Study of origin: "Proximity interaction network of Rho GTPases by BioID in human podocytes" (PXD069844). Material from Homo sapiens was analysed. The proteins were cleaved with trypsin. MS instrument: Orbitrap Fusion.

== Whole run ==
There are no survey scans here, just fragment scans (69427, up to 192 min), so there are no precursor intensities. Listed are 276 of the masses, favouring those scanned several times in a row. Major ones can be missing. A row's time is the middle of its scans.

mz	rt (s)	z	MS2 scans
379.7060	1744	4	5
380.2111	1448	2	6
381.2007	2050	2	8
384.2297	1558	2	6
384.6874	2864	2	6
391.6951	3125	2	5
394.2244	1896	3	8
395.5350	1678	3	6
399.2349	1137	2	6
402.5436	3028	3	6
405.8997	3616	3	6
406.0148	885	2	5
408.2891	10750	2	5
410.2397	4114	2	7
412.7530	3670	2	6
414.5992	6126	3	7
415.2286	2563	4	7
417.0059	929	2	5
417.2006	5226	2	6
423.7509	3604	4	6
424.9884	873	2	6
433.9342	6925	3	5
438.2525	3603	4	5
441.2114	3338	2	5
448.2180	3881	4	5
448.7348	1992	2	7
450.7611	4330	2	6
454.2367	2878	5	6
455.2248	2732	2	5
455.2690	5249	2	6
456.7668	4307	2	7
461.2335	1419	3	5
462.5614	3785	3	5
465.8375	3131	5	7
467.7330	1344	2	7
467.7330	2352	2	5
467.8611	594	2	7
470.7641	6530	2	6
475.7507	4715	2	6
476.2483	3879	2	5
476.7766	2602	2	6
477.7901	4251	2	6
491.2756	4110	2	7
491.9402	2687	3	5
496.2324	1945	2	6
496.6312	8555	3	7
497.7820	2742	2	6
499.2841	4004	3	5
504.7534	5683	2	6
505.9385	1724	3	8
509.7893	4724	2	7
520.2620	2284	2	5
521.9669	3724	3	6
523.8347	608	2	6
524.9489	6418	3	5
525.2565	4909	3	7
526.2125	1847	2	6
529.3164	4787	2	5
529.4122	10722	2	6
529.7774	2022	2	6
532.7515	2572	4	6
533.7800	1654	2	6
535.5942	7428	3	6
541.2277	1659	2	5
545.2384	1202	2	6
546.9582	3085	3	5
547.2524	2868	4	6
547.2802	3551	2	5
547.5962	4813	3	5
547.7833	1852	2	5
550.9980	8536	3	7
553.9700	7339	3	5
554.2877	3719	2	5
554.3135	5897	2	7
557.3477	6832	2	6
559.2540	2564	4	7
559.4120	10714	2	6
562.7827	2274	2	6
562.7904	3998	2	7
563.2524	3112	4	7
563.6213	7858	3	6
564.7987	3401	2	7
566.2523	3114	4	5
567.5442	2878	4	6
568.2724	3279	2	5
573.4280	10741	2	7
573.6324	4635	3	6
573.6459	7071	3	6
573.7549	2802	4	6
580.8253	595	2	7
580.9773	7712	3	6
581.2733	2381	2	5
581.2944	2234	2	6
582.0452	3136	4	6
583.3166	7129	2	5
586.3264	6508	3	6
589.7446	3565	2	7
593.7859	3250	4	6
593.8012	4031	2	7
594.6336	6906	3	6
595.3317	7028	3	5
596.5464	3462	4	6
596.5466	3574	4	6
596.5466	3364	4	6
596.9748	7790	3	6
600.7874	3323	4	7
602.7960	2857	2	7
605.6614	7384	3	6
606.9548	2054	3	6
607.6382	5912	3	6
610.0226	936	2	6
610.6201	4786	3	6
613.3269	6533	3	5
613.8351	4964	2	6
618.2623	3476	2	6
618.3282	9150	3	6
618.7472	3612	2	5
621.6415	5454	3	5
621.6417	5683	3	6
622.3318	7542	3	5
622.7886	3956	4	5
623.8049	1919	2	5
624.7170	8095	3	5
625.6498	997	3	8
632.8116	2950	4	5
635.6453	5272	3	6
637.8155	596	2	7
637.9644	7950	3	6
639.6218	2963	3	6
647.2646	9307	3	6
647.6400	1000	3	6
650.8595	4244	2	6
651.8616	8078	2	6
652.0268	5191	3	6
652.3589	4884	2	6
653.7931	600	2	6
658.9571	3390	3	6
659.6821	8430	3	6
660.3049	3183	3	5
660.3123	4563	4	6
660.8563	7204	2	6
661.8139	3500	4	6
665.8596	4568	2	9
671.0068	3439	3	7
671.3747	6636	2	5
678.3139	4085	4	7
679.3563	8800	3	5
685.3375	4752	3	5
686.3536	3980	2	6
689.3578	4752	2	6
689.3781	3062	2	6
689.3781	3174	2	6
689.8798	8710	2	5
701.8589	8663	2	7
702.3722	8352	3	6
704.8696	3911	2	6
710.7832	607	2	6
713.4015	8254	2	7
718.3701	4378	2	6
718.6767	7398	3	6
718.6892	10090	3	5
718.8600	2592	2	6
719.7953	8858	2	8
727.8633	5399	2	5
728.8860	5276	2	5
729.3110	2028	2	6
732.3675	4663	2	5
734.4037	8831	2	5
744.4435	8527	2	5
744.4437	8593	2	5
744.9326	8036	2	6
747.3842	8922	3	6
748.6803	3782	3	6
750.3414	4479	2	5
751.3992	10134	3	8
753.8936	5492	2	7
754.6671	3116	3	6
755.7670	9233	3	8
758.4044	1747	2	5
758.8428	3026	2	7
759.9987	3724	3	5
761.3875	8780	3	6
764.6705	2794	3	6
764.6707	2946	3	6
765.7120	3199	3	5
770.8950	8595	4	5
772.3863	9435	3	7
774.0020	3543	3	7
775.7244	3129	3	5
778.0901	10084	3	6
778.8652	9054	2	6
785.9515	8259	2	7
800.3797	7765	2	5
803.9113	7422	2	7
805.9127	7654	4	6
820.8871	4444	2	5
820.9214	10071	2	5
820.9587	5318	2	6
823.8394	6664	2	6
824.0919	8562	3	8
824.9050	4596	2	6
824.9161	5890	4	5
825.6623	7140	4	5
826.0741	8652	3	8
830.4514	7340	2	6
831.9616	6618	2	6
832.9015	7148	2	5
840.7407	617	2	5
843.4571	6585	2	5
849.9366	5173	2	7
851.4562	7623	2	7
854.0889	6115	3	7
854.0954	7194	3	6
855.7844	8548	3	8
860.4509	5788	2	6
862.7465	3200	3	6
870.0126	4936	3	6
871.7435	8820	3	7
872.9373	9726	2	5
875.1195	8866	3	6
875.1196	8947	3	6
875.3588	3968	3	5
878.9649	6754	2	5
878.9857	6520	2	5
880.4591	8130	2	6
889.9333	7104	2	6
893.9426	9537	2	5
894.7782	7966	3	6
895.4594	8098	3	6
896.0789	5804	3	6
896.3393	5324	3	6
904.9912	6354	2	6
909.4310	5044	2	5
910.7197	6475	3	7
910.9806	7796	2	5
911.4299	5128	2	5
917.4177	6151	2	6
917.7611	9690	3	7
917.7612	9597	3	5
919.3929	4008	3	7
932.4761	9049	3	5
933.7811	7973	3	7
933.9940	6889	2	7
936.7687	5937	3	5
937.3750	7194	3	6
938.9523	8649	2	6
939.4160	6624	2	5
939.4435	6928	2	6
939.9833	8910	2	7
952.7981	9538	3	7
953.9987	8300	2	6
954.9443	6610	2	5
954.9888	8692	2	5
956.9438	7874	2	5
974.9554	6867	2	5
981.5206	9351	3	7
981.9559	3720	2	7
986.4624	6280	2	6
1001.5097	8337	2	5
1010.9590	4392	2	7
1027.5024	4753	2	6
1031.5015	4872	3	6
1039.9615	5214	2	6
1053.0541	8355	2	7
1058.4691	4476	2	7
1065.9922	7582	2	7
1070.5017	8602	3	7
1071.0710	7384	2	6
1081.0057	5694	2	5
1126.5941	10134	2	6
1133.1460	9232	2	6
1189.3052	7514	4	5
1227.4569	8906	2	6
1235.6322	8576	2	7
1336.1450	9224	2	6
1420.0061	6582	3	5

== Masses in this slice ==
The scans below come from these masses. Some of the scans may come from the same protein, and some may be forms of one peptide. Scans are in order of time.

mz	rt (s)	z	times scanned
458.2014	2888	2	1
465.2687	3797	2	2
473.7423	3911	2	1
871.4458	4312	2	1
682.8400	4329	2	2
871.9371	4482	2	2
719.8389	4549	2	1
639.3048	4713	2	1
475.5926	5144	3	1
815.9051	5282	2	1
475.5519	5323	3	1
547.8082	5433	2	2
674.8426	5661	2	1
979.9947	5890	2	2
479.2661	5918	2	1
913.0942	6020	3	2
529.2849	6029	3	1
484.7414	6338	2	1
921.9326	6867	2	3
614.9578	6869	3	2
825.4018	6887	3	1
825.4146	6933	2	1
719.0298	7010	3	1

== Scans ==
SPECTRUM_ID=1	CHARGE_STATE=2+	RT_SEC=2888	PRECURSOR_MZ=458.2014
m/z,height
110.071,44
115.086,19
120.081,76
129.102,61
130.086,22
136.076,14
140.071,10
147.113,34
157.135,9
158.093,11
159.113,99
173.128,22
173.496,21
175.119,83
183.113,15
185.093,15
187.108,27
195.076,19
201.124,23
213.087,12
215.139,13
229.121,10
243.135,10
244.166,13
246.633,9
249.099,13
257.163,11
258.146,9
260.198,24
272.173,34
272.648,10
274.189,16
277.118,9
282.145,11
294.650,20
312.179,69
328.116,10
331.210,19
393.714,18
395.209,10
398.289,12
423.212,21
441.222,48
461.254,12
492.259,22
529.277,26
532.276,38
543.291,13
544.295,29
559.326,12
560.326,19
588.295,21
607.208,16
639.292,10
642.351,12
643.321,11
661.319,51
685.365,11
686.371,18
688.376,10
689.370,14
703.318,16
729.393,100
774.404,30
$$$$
Call: [Gln->pyro-Glu]-QTDFEHR (confidence 0.99)
Peaks accounted for: immonium H = 110.071; immonium F = 120.081; y1-NH3 = 158.093; y1 = 175.119; a2 = 185.093; b2-H2O = 195.076; b2 = 213.087; y4^2+ = 294.650; y2 = 312.179; b3 = 328.116; y3-H2O = 423.212; y3 = 441.222; y4 = 588.295; y5 = 703.318

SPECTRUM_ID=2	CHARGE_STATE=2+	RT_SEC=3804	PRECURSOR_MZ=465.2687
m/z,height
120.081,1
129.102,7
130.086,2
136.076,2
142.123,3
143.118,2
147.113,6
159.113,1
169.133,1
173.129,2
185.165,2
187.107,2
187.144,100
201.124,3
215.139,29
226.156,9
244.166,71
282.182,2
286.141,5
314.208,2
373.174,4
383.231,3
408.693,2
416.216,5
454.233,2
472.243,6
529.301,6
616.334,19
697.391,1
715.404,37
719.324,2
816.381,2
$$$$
Call: TIVSIGDPK (confidence 0.99)
Peaks accounted for: y1-H2O = 129.102; y1-NH3 = 130.086; y1 = 147.113; int. VS-CO = 159.113; int. SI-CO = 173.129; int. VS = 187.107; a2 = 187.144; int. SI = 201.124; b2 = 215.139; y2-H2O = 226.156; y2 = 244.166; int. IGD = 286.141; b3 = 314.208; int. SIGD = 373.174; b4-H2O = 383.231; y4 = 416.216; y5 = 529.301; y6 = 616.334; y7-H2O = 697.391; y7 = 715.404

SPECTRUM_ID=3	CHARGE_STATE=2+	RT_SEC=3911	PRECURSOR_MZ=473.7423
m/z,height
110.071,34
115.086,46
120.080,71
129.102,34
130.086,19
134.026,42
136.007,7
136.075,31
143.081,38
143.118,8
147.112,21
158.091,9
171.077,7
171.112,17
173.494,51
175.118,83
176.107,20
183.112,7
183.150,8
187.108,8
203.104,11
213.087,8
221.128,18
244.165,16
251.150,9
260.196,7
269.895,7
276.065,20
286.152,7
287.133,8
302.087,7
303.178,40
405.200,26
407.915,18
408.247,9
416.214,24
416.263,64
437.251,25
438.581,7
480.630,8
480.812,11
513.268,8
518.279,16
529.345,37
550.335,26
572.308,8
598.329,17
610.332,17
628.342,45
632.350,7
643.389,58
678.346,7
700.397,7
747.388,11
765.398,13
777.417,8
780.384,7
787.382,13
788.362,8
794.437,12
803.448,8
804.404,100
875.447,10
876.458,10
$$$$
Call: AAC[Carboxymethyl]NLLQR (confidence 0.99)
Peaks accounted for: a2 = 115.086; b2 = 143.081; y1-NH3 = 158.091; y1 = 175.118; y2-NH3 = 286.152; y2 = 303.178; y3 = 416.263; y4 = 529.345; y5 = 643.389; y6-NH3 = 787.382; y6 = 804.404; y7 = 875.447; y7 M+1 = 876.458

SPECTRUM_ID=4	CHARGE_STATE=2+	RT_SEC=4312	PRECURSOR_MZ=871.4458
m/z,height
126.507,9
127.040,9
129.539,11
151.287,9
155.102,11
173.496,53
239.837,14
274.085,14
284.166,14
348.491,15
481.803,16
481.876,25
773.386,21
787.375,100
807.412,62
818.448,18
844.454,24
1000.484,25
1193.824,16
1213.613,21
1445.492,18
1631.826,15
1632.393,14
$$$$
Call: TSIVQAAAGGVPGGGSNNGK (confidence 0.60)
Peaks accounted for: b3-H2O = 284.166; y9 = 787.375; y12 = 1000.484; y15 = 1213.613

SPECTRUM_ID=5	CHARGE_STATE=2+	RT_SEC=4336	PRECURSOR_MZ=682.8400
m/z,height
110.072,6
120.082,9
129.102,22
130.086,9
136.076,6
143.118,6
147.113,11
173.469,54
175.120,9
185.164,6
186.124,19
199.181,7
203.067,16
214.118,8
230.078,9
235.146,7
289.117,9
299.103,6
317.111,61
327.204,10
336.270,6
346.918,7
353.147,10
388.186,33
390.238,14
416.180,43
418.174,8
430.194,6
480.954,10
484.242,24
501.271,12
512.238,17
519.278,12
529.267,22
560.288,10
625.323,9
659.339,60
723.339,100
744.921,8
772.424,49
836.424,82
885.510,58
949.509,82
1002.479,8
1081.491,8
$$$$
Call: SDNVLLGM[Oxidation]EGSVK (confidence 0.99)
Peaks accounted for: y1-H2O = 129.102; y1-NH3 = 130.086; y1 = 147.113; int. NV-CO = 186.124; b2 = 203.067; int. NV = 214.118; int. DN = 230.078; a3 = 289.117; b3-H2O = 299.103; b3 = 317.111; int. NVL = 327.204; a4 = 388.186; y4 = 390.238; b4 = 416.180; y5-H2O = 501.271; b5-NH3 = 512.238; y5 = 519.278; b5 = 529.267; b6-NH3 = 625.323; y7-CH4SO = 659.339; y7 = 723.339; y8-CH4SO = 772.424; y8 = 836.424; y9-CH4SO = 885.510; y9 = 949.509

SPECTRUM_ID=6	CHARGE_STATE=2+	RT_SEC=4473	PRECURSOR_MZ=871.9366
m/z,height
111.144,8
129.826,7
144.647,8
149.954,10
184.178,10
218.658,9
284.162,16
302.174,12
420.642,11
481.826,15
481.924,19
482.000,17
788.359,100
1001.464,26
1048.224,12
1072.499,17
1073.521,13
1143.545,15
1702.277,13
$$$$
Call: TSIVQAAAGGVPGGGSNN[Deamidated]GK (confidence 0.70) or TSIVQAAAGGVPGGGSN[Deamidated]NGK (confidence 0.15)
Peaks accounted for, assuming the first: b3-H2O = 284.162; b3 = 302.174; y9 = 788.359; y12 = 1001.464; y13 = 1072.499; y14 = 1143.545

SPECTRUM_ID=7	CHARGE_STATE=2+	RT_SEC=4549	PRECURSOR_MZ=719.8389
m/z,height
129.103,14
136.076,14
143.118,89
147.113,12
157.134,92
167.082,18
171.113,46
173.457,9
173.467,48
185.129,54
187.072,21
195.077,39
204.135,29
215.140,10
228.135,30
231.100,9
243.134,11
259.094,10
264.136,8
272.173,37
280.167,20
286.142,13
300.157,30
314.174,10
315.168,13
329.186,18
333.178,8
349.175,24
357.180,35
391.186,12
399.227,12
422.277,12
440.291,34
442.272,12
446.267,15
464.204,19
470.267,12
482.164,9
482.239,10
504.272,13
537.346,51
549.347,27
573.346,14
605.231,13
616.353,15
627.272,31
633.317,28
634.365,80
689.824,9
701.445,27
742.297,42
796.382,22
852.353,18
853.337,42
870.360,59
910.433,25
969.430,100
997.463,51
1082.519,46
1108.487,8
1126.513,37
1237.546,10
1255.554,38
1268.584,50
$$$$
Call: AVGEIVQDYDSDK (confidence 0.99)
Peaks accounted for: y1-H2O = 129.103; immonium Y = 136.076; a2 = 143.118; y1 = 147.113; b2 = 171.113; b3 = 228.135; int. VGE = 286.142; int. GEI = 300.157; a4 = 329.186; y3 = 349.175; b4 = 357.180; int. VGEI = 399.227; a5 = 442.272; y4 = 464.204; b5 = 470.267; y5 = 627.272; y6 = 742.297; y7-H2O = 852.353; y7-NH3 = 853.337; y7 = 870.360; y8 = 969.430; y9 = 1082.519; y11 = 1268.584

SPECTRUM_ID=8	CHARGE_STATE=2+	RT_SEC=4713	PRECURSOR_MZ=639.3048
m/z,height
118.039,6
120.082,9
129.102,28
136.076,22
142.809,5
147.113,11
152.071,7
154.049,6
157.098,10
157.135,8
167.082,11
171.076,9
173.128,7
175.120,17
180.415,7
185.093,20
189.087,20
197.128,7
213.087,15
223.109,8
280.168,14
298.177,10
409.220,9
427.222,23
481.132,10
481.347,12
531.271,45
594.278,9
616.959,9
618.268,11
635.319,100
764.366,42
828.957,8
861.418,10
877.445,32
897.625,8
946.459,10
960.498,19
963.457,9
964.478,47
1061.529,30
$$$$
Call: SEPSLEPESFR (confidence 0.99)
Peaks accounted for: immonium F = 120.082; int. PS-CO = 157.098; int. PS-H2O = 167.082; y1 = 175.120; int. PS = 185.093; a2 = 189.087; int. PSL-H2O = 280.168; int. PSL = 298.177; y3 = 409.220; int. EPSL = 427.222; y9^2+ = 531.271; y5 = 635.319; y6 = 764.366; y7 = 877.445; y8-H2O = 946.459; y8 = 964.478; y9 = 1061.529

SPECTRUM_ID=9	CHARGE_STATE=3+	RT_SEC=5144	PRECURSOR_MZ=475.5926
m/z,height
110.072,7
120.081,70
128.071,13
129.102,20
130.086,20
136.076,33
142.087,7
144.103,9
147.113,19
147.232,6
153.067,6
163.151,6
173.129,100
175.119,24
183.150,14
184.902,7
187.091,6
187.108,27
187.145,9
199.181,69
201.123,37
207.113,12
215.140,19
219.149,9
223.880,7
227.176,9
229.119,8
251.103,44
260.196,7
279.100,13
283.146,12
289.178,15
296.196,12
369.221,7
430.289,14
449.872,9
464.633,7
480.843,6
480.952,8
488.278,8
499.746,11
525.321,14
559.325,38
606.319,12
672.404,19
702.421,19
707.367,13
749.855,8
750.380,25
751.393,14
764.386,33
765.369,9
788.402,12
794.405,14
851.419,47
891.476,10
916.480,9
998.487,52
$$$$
Call: IISIFSGTEK[Carboxymethyl]GSK (confidence 0.70)
Peaks accounted for: immonium F = 120.081; y1-H2O = 129.102; y1-NH3 = 130.086; y1 = 147.113; a2 = 199.181; b2 = 227.176; b3-H2O = 296.196; y9^2+ = 499.746; y5 = 606.319; y6 = 707.367; y7 = 764.386; y8 = 851.419; y9 = 998.487

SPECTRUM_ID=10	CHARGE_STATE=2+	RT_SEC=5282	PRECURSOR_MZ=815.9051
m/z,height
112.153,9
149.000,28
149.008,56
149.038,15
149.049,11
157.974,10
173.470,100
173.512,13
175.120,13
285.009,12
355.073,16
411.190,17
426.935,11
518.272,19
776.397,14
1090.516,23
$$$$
Call: ALQDLENAASGDATVR (confidence 0.60)
Peaks accounted for: y1 = 175.120; b4-NH3 = 411.190; y8 = 776.397; y11 = 1090.516

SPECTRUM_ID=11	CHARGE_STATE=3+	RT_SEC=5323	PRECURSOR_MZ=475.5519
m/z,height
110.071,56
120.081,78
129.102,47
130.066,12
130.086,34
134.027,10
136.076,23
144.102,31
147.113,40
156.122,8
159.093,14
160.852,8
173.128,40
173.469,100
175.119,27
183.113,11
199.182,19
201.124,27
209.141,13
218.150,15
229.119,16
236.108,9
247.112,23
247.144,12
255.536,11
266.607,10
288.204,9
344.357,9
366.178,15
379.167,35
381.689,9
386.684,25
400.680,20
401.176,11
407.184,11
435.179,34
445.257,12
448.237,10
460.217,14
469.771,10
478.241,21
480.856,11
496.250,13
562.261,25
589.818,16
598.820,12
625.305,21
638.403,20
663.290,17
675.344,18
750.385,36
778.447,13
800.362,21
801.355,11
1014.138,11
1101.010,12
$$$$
Call: [Gln->pyro-Glu]-QWHVEHFVC[Carboxymethyl]AK (confidence 0.99)
Peaks accounted for: immonium H = 110.071; immonium F = 120.081; y1-H2O = 129.102; y1-NH3 = 130.086; y1 = 147.113; immonium W = 159.093; y2-NH3 = 201.124; y2 = 218.150; int. HVE = 366.178; y3 = 379.167; y6^2+ = 381.689; b6^2+ = 400.680; a3 = 407.184; b3 = 435.179; y4 = 478.241; y5 = 625.305; b5 = 663.290; b6 = 800.362

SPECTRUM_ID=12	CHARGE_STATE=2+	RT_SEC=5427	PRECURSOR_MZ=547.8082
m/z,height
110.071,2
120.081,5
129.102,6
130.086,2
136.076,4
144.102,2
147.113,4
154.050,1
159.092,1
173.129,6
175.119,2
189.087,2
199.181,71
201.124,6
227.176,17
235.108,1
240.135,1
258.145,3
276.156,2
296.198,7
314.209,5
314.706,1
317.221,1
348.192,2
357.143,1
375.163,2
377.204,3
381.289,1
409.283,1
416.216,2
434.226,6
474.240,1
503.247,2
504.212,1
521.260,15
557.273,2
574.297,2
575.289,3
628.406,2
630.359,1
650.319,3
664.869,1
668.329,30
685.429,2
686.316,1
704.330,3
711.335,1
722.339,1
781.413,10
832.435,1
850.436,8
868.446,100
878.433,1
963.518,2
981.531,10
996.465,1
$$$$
Call: IISIFSGTEK (confidence 0.99)
Peaks accounted for: immonium F = 120.081; y1-H2O = 129.102; y1-NH3 = 130.086; y1 = 147.113; int. IS-CO = 173.129; a2 = 199.181; int. IS = 201.124; b2 = 227.176; int. FS = 235.108; y2-H2O = 258.145; y2 = 276.156; b3-H2O = 296.198; b3 = 314.209; int. SIF = 348.192; y3 = 377.204; b4-H2O = 409.283; y4-H2O = 416.216; y4 = 434.226; y5-H2O = 503.247; y5 = 521.260; y6-H2O = 650.319; y6 = 668.329; y7 = 781.413; y8-H2O = 850.436; y8 = 868.446; y9-H2O = 963.518; y9 = 981.531

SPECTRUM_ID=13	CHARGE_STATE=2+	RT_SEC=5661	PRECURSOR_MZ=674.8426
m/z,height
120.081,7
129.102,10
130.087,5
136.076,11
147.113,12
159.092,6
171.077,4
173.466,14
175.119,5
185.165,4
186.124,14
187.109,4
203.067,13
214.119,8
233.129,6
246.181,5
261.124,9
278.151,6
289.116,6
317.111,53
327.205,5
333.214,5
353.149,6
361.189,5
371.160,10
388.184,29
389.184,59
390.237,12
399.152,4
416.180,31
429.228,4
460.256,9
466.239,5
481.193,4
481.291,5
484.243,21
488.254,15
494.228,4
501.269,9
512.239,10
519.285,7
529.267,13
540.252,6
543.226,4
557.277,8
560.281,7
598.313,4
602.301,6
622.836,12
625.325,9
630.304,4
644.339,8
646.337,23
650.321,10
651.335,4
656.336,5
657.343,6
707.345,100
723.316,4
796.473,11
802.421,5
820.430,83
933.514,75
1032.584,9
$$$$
Compared with scan 5, this peptide measures about 15.99 Da lighter. Recurring here: scan 5's b2, b3, b4, b5, y1, y4 and y5. Moved by the same mass: that scan's y7 to 707.345, y8 to 820.430, y9 to 933.514.
Call: SDNVLLGMEGSVK (confidence 0.99)
Peaks accounted for: y1-H2O = 129.102; y1-NH3 = 130.087; y1 = 147.113; int. NV-CO = 186.124; int. SV = 187.109; b2 = 203.067; int. NV = 214.119; y2 = 246.181; a3 = 289.116; b3 = 317.111; int. NVL = 327.205; y3 = 333.214; a4 = 388.184; y4 = 390.237; b4-NH3 = 399.152; b4 = 416.180; y5-H2O = 501.269; b5-NH3 = 512.239; y5 = 519.285; b5 = 529.267; b6-NH3 = 625.325; y6 = 650.321; y7 = 707.345; y8-H2O = 802.421; y8 = 820.430; y9 = 933.514; y10 = 1032.584

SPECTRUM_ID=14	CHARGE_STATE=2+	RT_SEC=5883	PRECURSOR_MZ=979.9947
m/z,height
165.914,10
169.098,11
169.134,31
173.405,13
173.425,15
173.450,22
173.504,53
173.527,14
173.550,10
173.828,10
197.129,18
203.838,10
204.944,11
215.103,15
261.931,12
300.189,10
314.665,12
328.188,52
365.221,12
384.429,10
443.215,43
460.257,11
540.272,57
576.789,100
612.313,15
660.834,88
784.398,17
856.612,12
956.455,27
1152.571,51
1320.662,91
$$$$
Call: [Formyl]-SVIDPVPAPVGDSHVDGAAK (confidence 0.40)
Peaks accounted for: int. PA = 169.098; int. PV-CO = 169.134; int. PV = 197.129; b2 = 215.103; a3 = 300.189; b3 = 328.188; int. PVPA = 365.221; b4 = 443.215; b5 = 540.272; y12^2+ = 576.789; y13^2+ = 612.313; y14^2+ = 660.834; y8 = 784.398; y10 = 956.455; y12 = 1152.571; y14 = 1320.662

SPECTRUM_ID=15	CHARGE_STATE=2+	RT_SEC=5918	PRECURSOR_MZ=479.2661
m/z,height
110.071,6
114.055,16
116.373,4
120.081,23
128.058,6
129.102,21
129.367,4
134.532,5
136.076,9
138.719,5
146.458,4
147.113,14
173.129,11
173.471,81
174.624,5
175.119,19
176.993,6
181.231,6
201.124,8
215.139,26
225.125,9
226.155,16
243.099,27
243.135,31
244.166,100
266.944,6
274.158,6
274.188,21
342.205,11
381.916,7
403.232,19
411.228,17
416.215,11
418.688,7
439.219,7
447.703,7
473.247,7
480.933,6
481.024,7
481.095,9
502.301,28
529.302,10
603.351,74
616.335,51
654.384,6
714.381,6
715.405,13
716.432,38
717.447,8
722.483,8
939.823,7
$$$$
Compared with scan 2, the neutral mass is about 27.99 Da heavier. Recurring here: scan 2's y1, y2, y4, y5, y6 and y7. Moved by the same mass: scan 2's b2 to 243.135, b3 to 342.205.
Call: [Formyl]-TIVSIGDPK (confidence 0.85)
Peaks accounted for: y1-H2O = 129.102; y1 = 147.113; a2 = 215.139; b2-H2O = 225.125; y2-H2O = 226.155; b2 = 243.135; y2 = 244.166; b3 = 342.205; b4-H2O = 411.228; y4 = 416.215; y5 = 529.302; y6 = 616.335; b7 = 714.381; y7 = 715.405

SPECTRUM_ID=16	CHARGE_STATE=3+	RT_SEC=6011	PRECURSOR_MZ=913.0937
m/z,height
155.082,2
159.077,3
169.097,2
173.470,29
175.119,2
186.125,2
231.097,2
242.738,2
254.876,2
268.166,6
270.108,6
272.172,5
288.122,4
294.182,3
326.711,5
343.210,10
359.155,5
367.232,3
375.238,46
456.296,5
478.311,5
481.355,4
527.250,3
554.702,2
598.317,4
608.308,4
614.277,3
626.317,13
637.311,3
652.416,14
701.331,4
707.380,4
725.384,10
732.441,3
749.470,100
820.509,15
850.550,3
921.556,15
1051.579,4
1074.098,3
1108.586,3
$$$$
Call: GTEAPAVVTEEEDDDEETAPPVIAPR (confidence 0.99)
Peaks accounted for: b2 = 159.077; int. AP = 169.097; y1 = 175.119; int. TE = 231.097; int. PAV = 268.166; b3-H2O = 270.108; y2 = 272.172; b3 = 288.122; int. PPV = 294.182; y6^2+ = 326.711; y3 = 343.210; b4 = 359.155; y7^2+ = 375.238; y4 = 456.296; b6 = 527.250; b7-H2O = 608.308; b7 = 626.317; y6 = 652.416; b8-H2O = 707.380; b8 = 725.384; y7-NH3 = 732.441; y7 = 749.470; y8 = 820.509; y9 = 921.556

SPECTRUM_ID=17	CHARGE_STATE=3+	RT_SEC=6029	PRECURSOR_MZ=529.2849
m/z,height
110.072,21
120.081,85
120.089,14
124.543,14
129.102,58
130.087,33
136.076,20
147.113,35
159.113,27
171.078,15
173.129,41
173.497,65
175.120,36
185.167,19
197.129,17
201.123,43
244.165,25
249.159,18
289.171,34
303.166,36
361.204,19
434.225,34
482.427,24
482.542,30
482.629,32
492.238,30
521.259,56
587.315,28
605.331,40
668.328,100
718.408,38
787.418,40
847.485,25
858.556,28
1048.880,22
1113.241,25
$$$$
Against scan 12, this peptide measures about 491.23 Da heavier. Shared peaks include scan 12's y1, y4, y5 and y6. Moved by the same mass: that scan's b2 to 718.408 (b4 here).
Call: HK[Biotin]IISIFSGTEK (confidence 0.90)
Peaks accounted for: immonium H = 110.072; immonium F = 120.081; y1-H2O = 129.102; y1-NH3 = 130.087; y1 = 147.113; int. IS-CO = 173.129; int. IS = 201.123; b3^2+ = 303.166; y4 = 434.225; b2 = 492.238; y5 = 521.259; b3-H2O = 587.315; b3 = 605.331; y6 = 668.328; b4 = 718.408

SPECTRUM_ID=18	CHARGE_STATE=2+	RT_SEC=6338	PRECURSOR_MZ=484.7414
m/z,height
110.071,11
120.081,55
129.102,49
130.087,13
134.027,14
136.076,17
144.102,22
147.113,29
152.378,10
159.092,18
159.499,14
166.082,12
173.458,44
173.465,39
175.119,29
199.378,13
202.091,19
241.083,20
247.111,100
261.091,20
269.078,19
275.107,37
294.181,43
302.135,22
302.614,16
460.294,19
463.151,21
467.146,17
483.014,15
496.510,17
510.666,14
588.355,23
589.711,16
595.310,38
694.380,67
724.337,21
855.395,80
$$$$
Call: LC[Carboxymethyl]VSDVFK (confidence 0.98)
Peaks accounted for: immonium F = 120.081; y1-H2O = 129.102; y1-NH3 = 130.087; y1 = 147.113; a2 = 247.111; int. C[Carboxymethyl]V = 261.091; b2 = 275.107; y2 = 294.181; int. VSD = 302.135; int. C[Carboxymethyl]VSD = 463.151; y5 = 595.310; y6 = 694.380; y7 = 855.395

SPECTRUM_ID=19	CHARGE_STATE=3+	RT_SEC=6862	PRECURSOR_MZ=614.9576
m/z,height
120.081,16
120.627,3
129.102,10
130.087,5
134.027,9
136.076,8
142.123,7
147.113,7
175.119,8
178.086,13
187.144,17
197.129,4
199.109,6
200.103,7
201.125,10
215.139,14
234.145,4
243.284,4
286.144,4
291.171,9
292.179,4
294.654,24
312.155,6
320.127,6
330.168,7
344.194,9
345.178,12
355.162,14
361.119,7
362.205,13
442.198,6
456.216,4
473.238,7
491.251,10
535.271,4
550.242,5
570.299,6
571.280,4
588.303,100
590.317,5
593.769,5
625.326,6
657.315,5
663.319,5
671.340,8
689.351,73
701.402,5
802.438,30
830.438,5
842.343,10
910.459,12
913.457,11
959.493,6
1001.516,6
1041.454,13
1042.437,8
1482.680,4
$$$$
Call: LTDFGFC[Carboxymethyl]AQITPEQSK (confidence 0.99)
Peaks accounted for: immonium F = 120.081; y1-H2O = 129.102; y1-NH3 = 130.087; y1 = 147.113; a2 = 187.144; b2-H2O = 197.129; int. TP = 199.109; int. AQ = 200.103; b2 = 215.139; y2 = 234.145; y5-NH3^2+ = 286.144; y5^2+ = 294.654; b3-H2O = 312.155; int. DFG = 320.127; b3 = 330.168; y3-H2O = 344.194; y6^2+ = 345.178; int. PEQ = 355.162; int. C[Carboxymethyl]AQ = 361.119; y3 = 362.205; int. PEQS = 442.198; y4-H2O = 473.238; y4 = 491.251; y5-H2O = 570.299; y5-NH3 = 571.280; y5 = 588.303; b6-H2O = 663.319; y6-H2O = 671.340; y6 = 689.351; y7 = 802.438; b7 = 842.343; y8-NH3 = 913.457; y9 = 1001.516; b9 = 1041.454

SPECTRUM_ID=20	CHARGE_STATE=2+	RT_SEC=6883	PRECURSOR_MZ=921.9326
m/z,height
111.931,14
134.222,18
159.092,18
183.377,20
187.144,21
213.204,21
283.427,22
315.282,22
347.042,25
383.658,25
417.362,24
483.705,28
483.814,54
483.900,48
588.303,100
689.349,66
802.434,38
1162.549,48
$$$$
The same neutral mass as scan 19, at another charge and at about the same time. Shared peaks include that scan's y5, y6 and y7.
Call: LTDFGFC[Carboxymethyl]AQITPEQSK (confidence 0.90)
Peaks accounted for: a2 = 187.144; y5 = 588.303; y6 = 689.349; y7 = 802.434; y10 = 1162.549

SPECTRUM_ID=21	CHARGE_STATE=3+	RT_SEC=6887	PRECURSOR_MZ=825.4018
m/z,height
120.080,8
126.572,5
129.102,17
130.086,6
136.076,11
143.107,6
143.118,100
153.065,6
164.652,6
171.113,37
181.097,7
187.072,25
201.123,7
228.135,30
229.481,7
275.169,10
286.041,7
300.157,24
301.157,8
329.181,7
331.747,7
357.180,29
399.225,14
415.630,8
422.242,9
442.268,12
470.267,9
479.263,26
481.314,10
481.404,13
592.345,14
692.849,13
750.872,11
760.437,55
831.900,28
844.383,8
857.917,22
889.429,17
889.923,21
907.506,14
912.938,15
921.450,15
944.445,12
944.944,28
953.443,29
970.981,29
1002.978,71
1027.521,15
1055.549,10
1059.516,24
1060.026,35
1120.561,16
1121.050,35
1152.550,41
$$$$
Relative to scan 7, this peptide measures about 1035.52 Da heavier. Recurring here: that scan's b2, b3, b4 and b5.
Call: AVGEIVQDYDSDKM[Oxidation]FPALGFGAK (confidence 0.99)
Peaks accounted for: immonium F = 120.080; y1-H2O = 129.102; y1-NH3 = 130.086; immonium Y = 136.076; a2 = 143.118; b2 = 171.113; int. GE = 187.072; y2-NH3 = 201.123; b3 = 228.135; y3 = 275.169; int. GEI = 300.157; a4 = 329.181; b4 = 357.180; int. VGEI = 399.225; y4 = 422.242; a5 = 442.268; b5 = 470.267; y5 = 479.263; y6 = 592.345; y13^2+ = 692.849; y8 = 760.437; y15^2+ = 831.900; y9 = 907.506; y17-H2O^2+ = 944.445; y17^2+ = 953.443; y18-CH4SO^2+ = 970.981; y18^2+ = 1002.978; y19-CH4SO^2+ = 1027.521; y19^2+ = 1059.516; y19^2+ M+1 = 1060.026; y21^2+ = 1152.550

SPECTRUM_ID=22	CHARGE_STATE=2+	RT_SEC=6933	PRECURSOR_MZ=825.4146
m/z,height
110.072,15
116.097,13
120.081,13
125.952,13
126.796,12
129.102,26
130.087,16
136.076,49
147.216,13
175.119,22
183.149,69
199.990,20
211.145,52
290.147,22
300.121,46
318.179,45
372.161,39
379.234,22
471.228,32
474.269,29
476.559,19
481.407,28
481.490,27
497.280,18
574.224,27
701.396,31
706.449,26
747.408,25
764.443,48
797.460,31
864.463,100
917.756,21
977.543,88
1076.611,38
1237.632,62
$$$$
Call: SDPIC[Carboxymethyl]VLYVQGVGNK (confidence 0.99)
Peaks accounted for: y1-H2O = 129.102; y1-NH3 = 130.087; immonium Y = 136.076; int. PI-CO = 183.149; int. PI = 211.145; b3 = 300.121; y3 = 318.179; int. PIC[Carboxymethyl] = 372.161; int. PIC[Carboxymethyl]V = 471.228; y5 = 474.269; b5 = 574.224; y7 = 701.396; y8 = 864.463; y9 = 977.543; y10 = 1076.611; y11 = 1237.632

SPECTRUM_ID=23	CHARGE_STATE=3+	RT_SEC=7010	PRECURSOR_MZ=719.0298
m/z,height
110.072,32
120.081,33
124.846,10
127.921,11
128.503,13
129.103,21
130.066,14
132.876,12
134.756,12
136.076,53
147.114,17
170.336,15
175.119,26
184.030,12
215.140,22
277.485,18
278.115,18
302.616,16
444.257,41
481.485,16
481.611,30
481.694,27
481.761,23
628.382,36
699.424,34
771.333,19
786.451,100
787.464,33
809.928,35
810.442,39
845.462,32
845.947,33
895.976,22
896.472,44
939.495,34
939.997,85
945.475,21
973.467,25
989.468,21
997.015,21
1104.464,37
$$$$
Call: YNSTAGIGDLNQLSAAIPATR, carrying a sodium ion in place of a proton (+21.982 Da) at an undetermined site (confidence 0.40)
Peaks accounted for: immonium Y = 136.076; y1 = 175.119; b2 = 278.115; y4 = 444.257; y6 = 628.382; y7 = 699.424; y8 = 786.451; y16^2+ = 809.928; y17^2+ = 845.462; y18^2+ = 895.976; y18^2+ M+1 = 896.472; y19^2+ = 939.495

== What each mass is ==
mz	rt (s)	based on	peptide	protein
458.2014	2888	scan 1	[Gln->pyro-Glu]-QTDFEHR	PFKP (or a close relative)
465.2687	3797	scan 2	TIVSIGDPK	PAK2
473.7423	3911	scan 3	AAC[Carboxymethyl]NLLQR	PFKP
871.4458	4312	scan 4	TSIVQAAAGGVPGGGSNNGK (uncertain)	PDLIM7, if the peptide is right
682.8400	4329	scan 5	SDNVLLGM[Oxidation]EGSVK	PAK2
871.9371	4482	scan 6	TSIVQAAAGGVPGGGSNN[Deamidated]GK (site uncertain)	PDLIM7
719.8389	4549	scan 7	AVGEIVQDYDSDK	CPNE8
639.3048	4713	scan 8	SEPSLEPESFR	ZDHHC5
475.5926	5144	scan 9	IISIFSGTEK[Carboxymethyl]GSK (uncertain)	PAK2, if the peptide is right
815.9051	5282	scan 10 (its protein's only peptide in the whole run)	ALQDLENAASGDATVR (uncertain)	RPRD1B, if the peptide is right (rests on one peptide)
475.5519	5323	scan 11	[Gln->pyro-Glu]-QWHVEHFVC[Carboxymethyl]AK	LIMS1 (or a close relative)
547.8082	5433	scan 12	IISIFSGTEK	PAK2
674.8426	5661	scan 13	SDNVLLGMEGSVK	PAK2
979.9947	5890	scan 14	[Formyl]-SVIDPVPAPVGDSHVDGAAK (only a guess)	PAK2, if the peptide is right
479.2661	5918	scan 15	[Formyl]-TIVSIGDPK	PAK2
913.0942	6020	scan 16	GTEAPAVVTEEEDDDEETAPPVIAPR	PAK2
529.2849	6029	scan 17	HK[Biotin]IISIFSGTEK	PAK2
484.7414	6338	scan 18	LC[Carboxymethyl]VSDVFK	HBS1L
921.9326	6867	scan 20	LTDFGFC[Carboxymethyl]AQITPEQSK	PAK2 (or a close relative)
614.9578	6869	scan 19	LTDFGFC[Carboxymethyl]AQITPEQSK	PAK2 (or a close relative)
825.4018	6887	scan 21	AVGEIVQDYDSDKM[Oxidation]FPALGFGAK	CPNE8
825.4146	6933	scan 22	SDPIC[Carboxymethyl]VLYVQGVGNK	CPNE8
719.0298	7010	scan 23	YNSTAGIGDLNQLSAAIPATR, carrying a sodium ion in place of a proton (+21.982 Da) at an undetermined site (only a guess)	CPNE8, if the peptide is right

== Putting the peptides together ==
- Scans 1 and 3: 2 peptides of ATP-dependent 6-phosphofructokinase, platelet type (PFKP, Q01813). These scans cover residues 110-117 and 738-744 of its 784 residues. 1 of the peptides could also come from a close relative.
- Scans 2, 5, 12, 13, 15, 16, 17, 19 and 20: 6 peptides of Serine/threonine-protein kinase PAK 2 (PAK2, Q13177). These scans cover residues 51-62, 161-186, 238-246 and 371-399 of its 524 residues. 1 of the peptides could also come from a close relative. Scans 9 and 14 may belong here too.
- Scans 7, 21 and 22: 3 peptides of Copine-8 (CPNE8, Q86YQ8). These scans cover residues 44-58 and 346-368 of its 564 residues. Scan 23 may belong here too.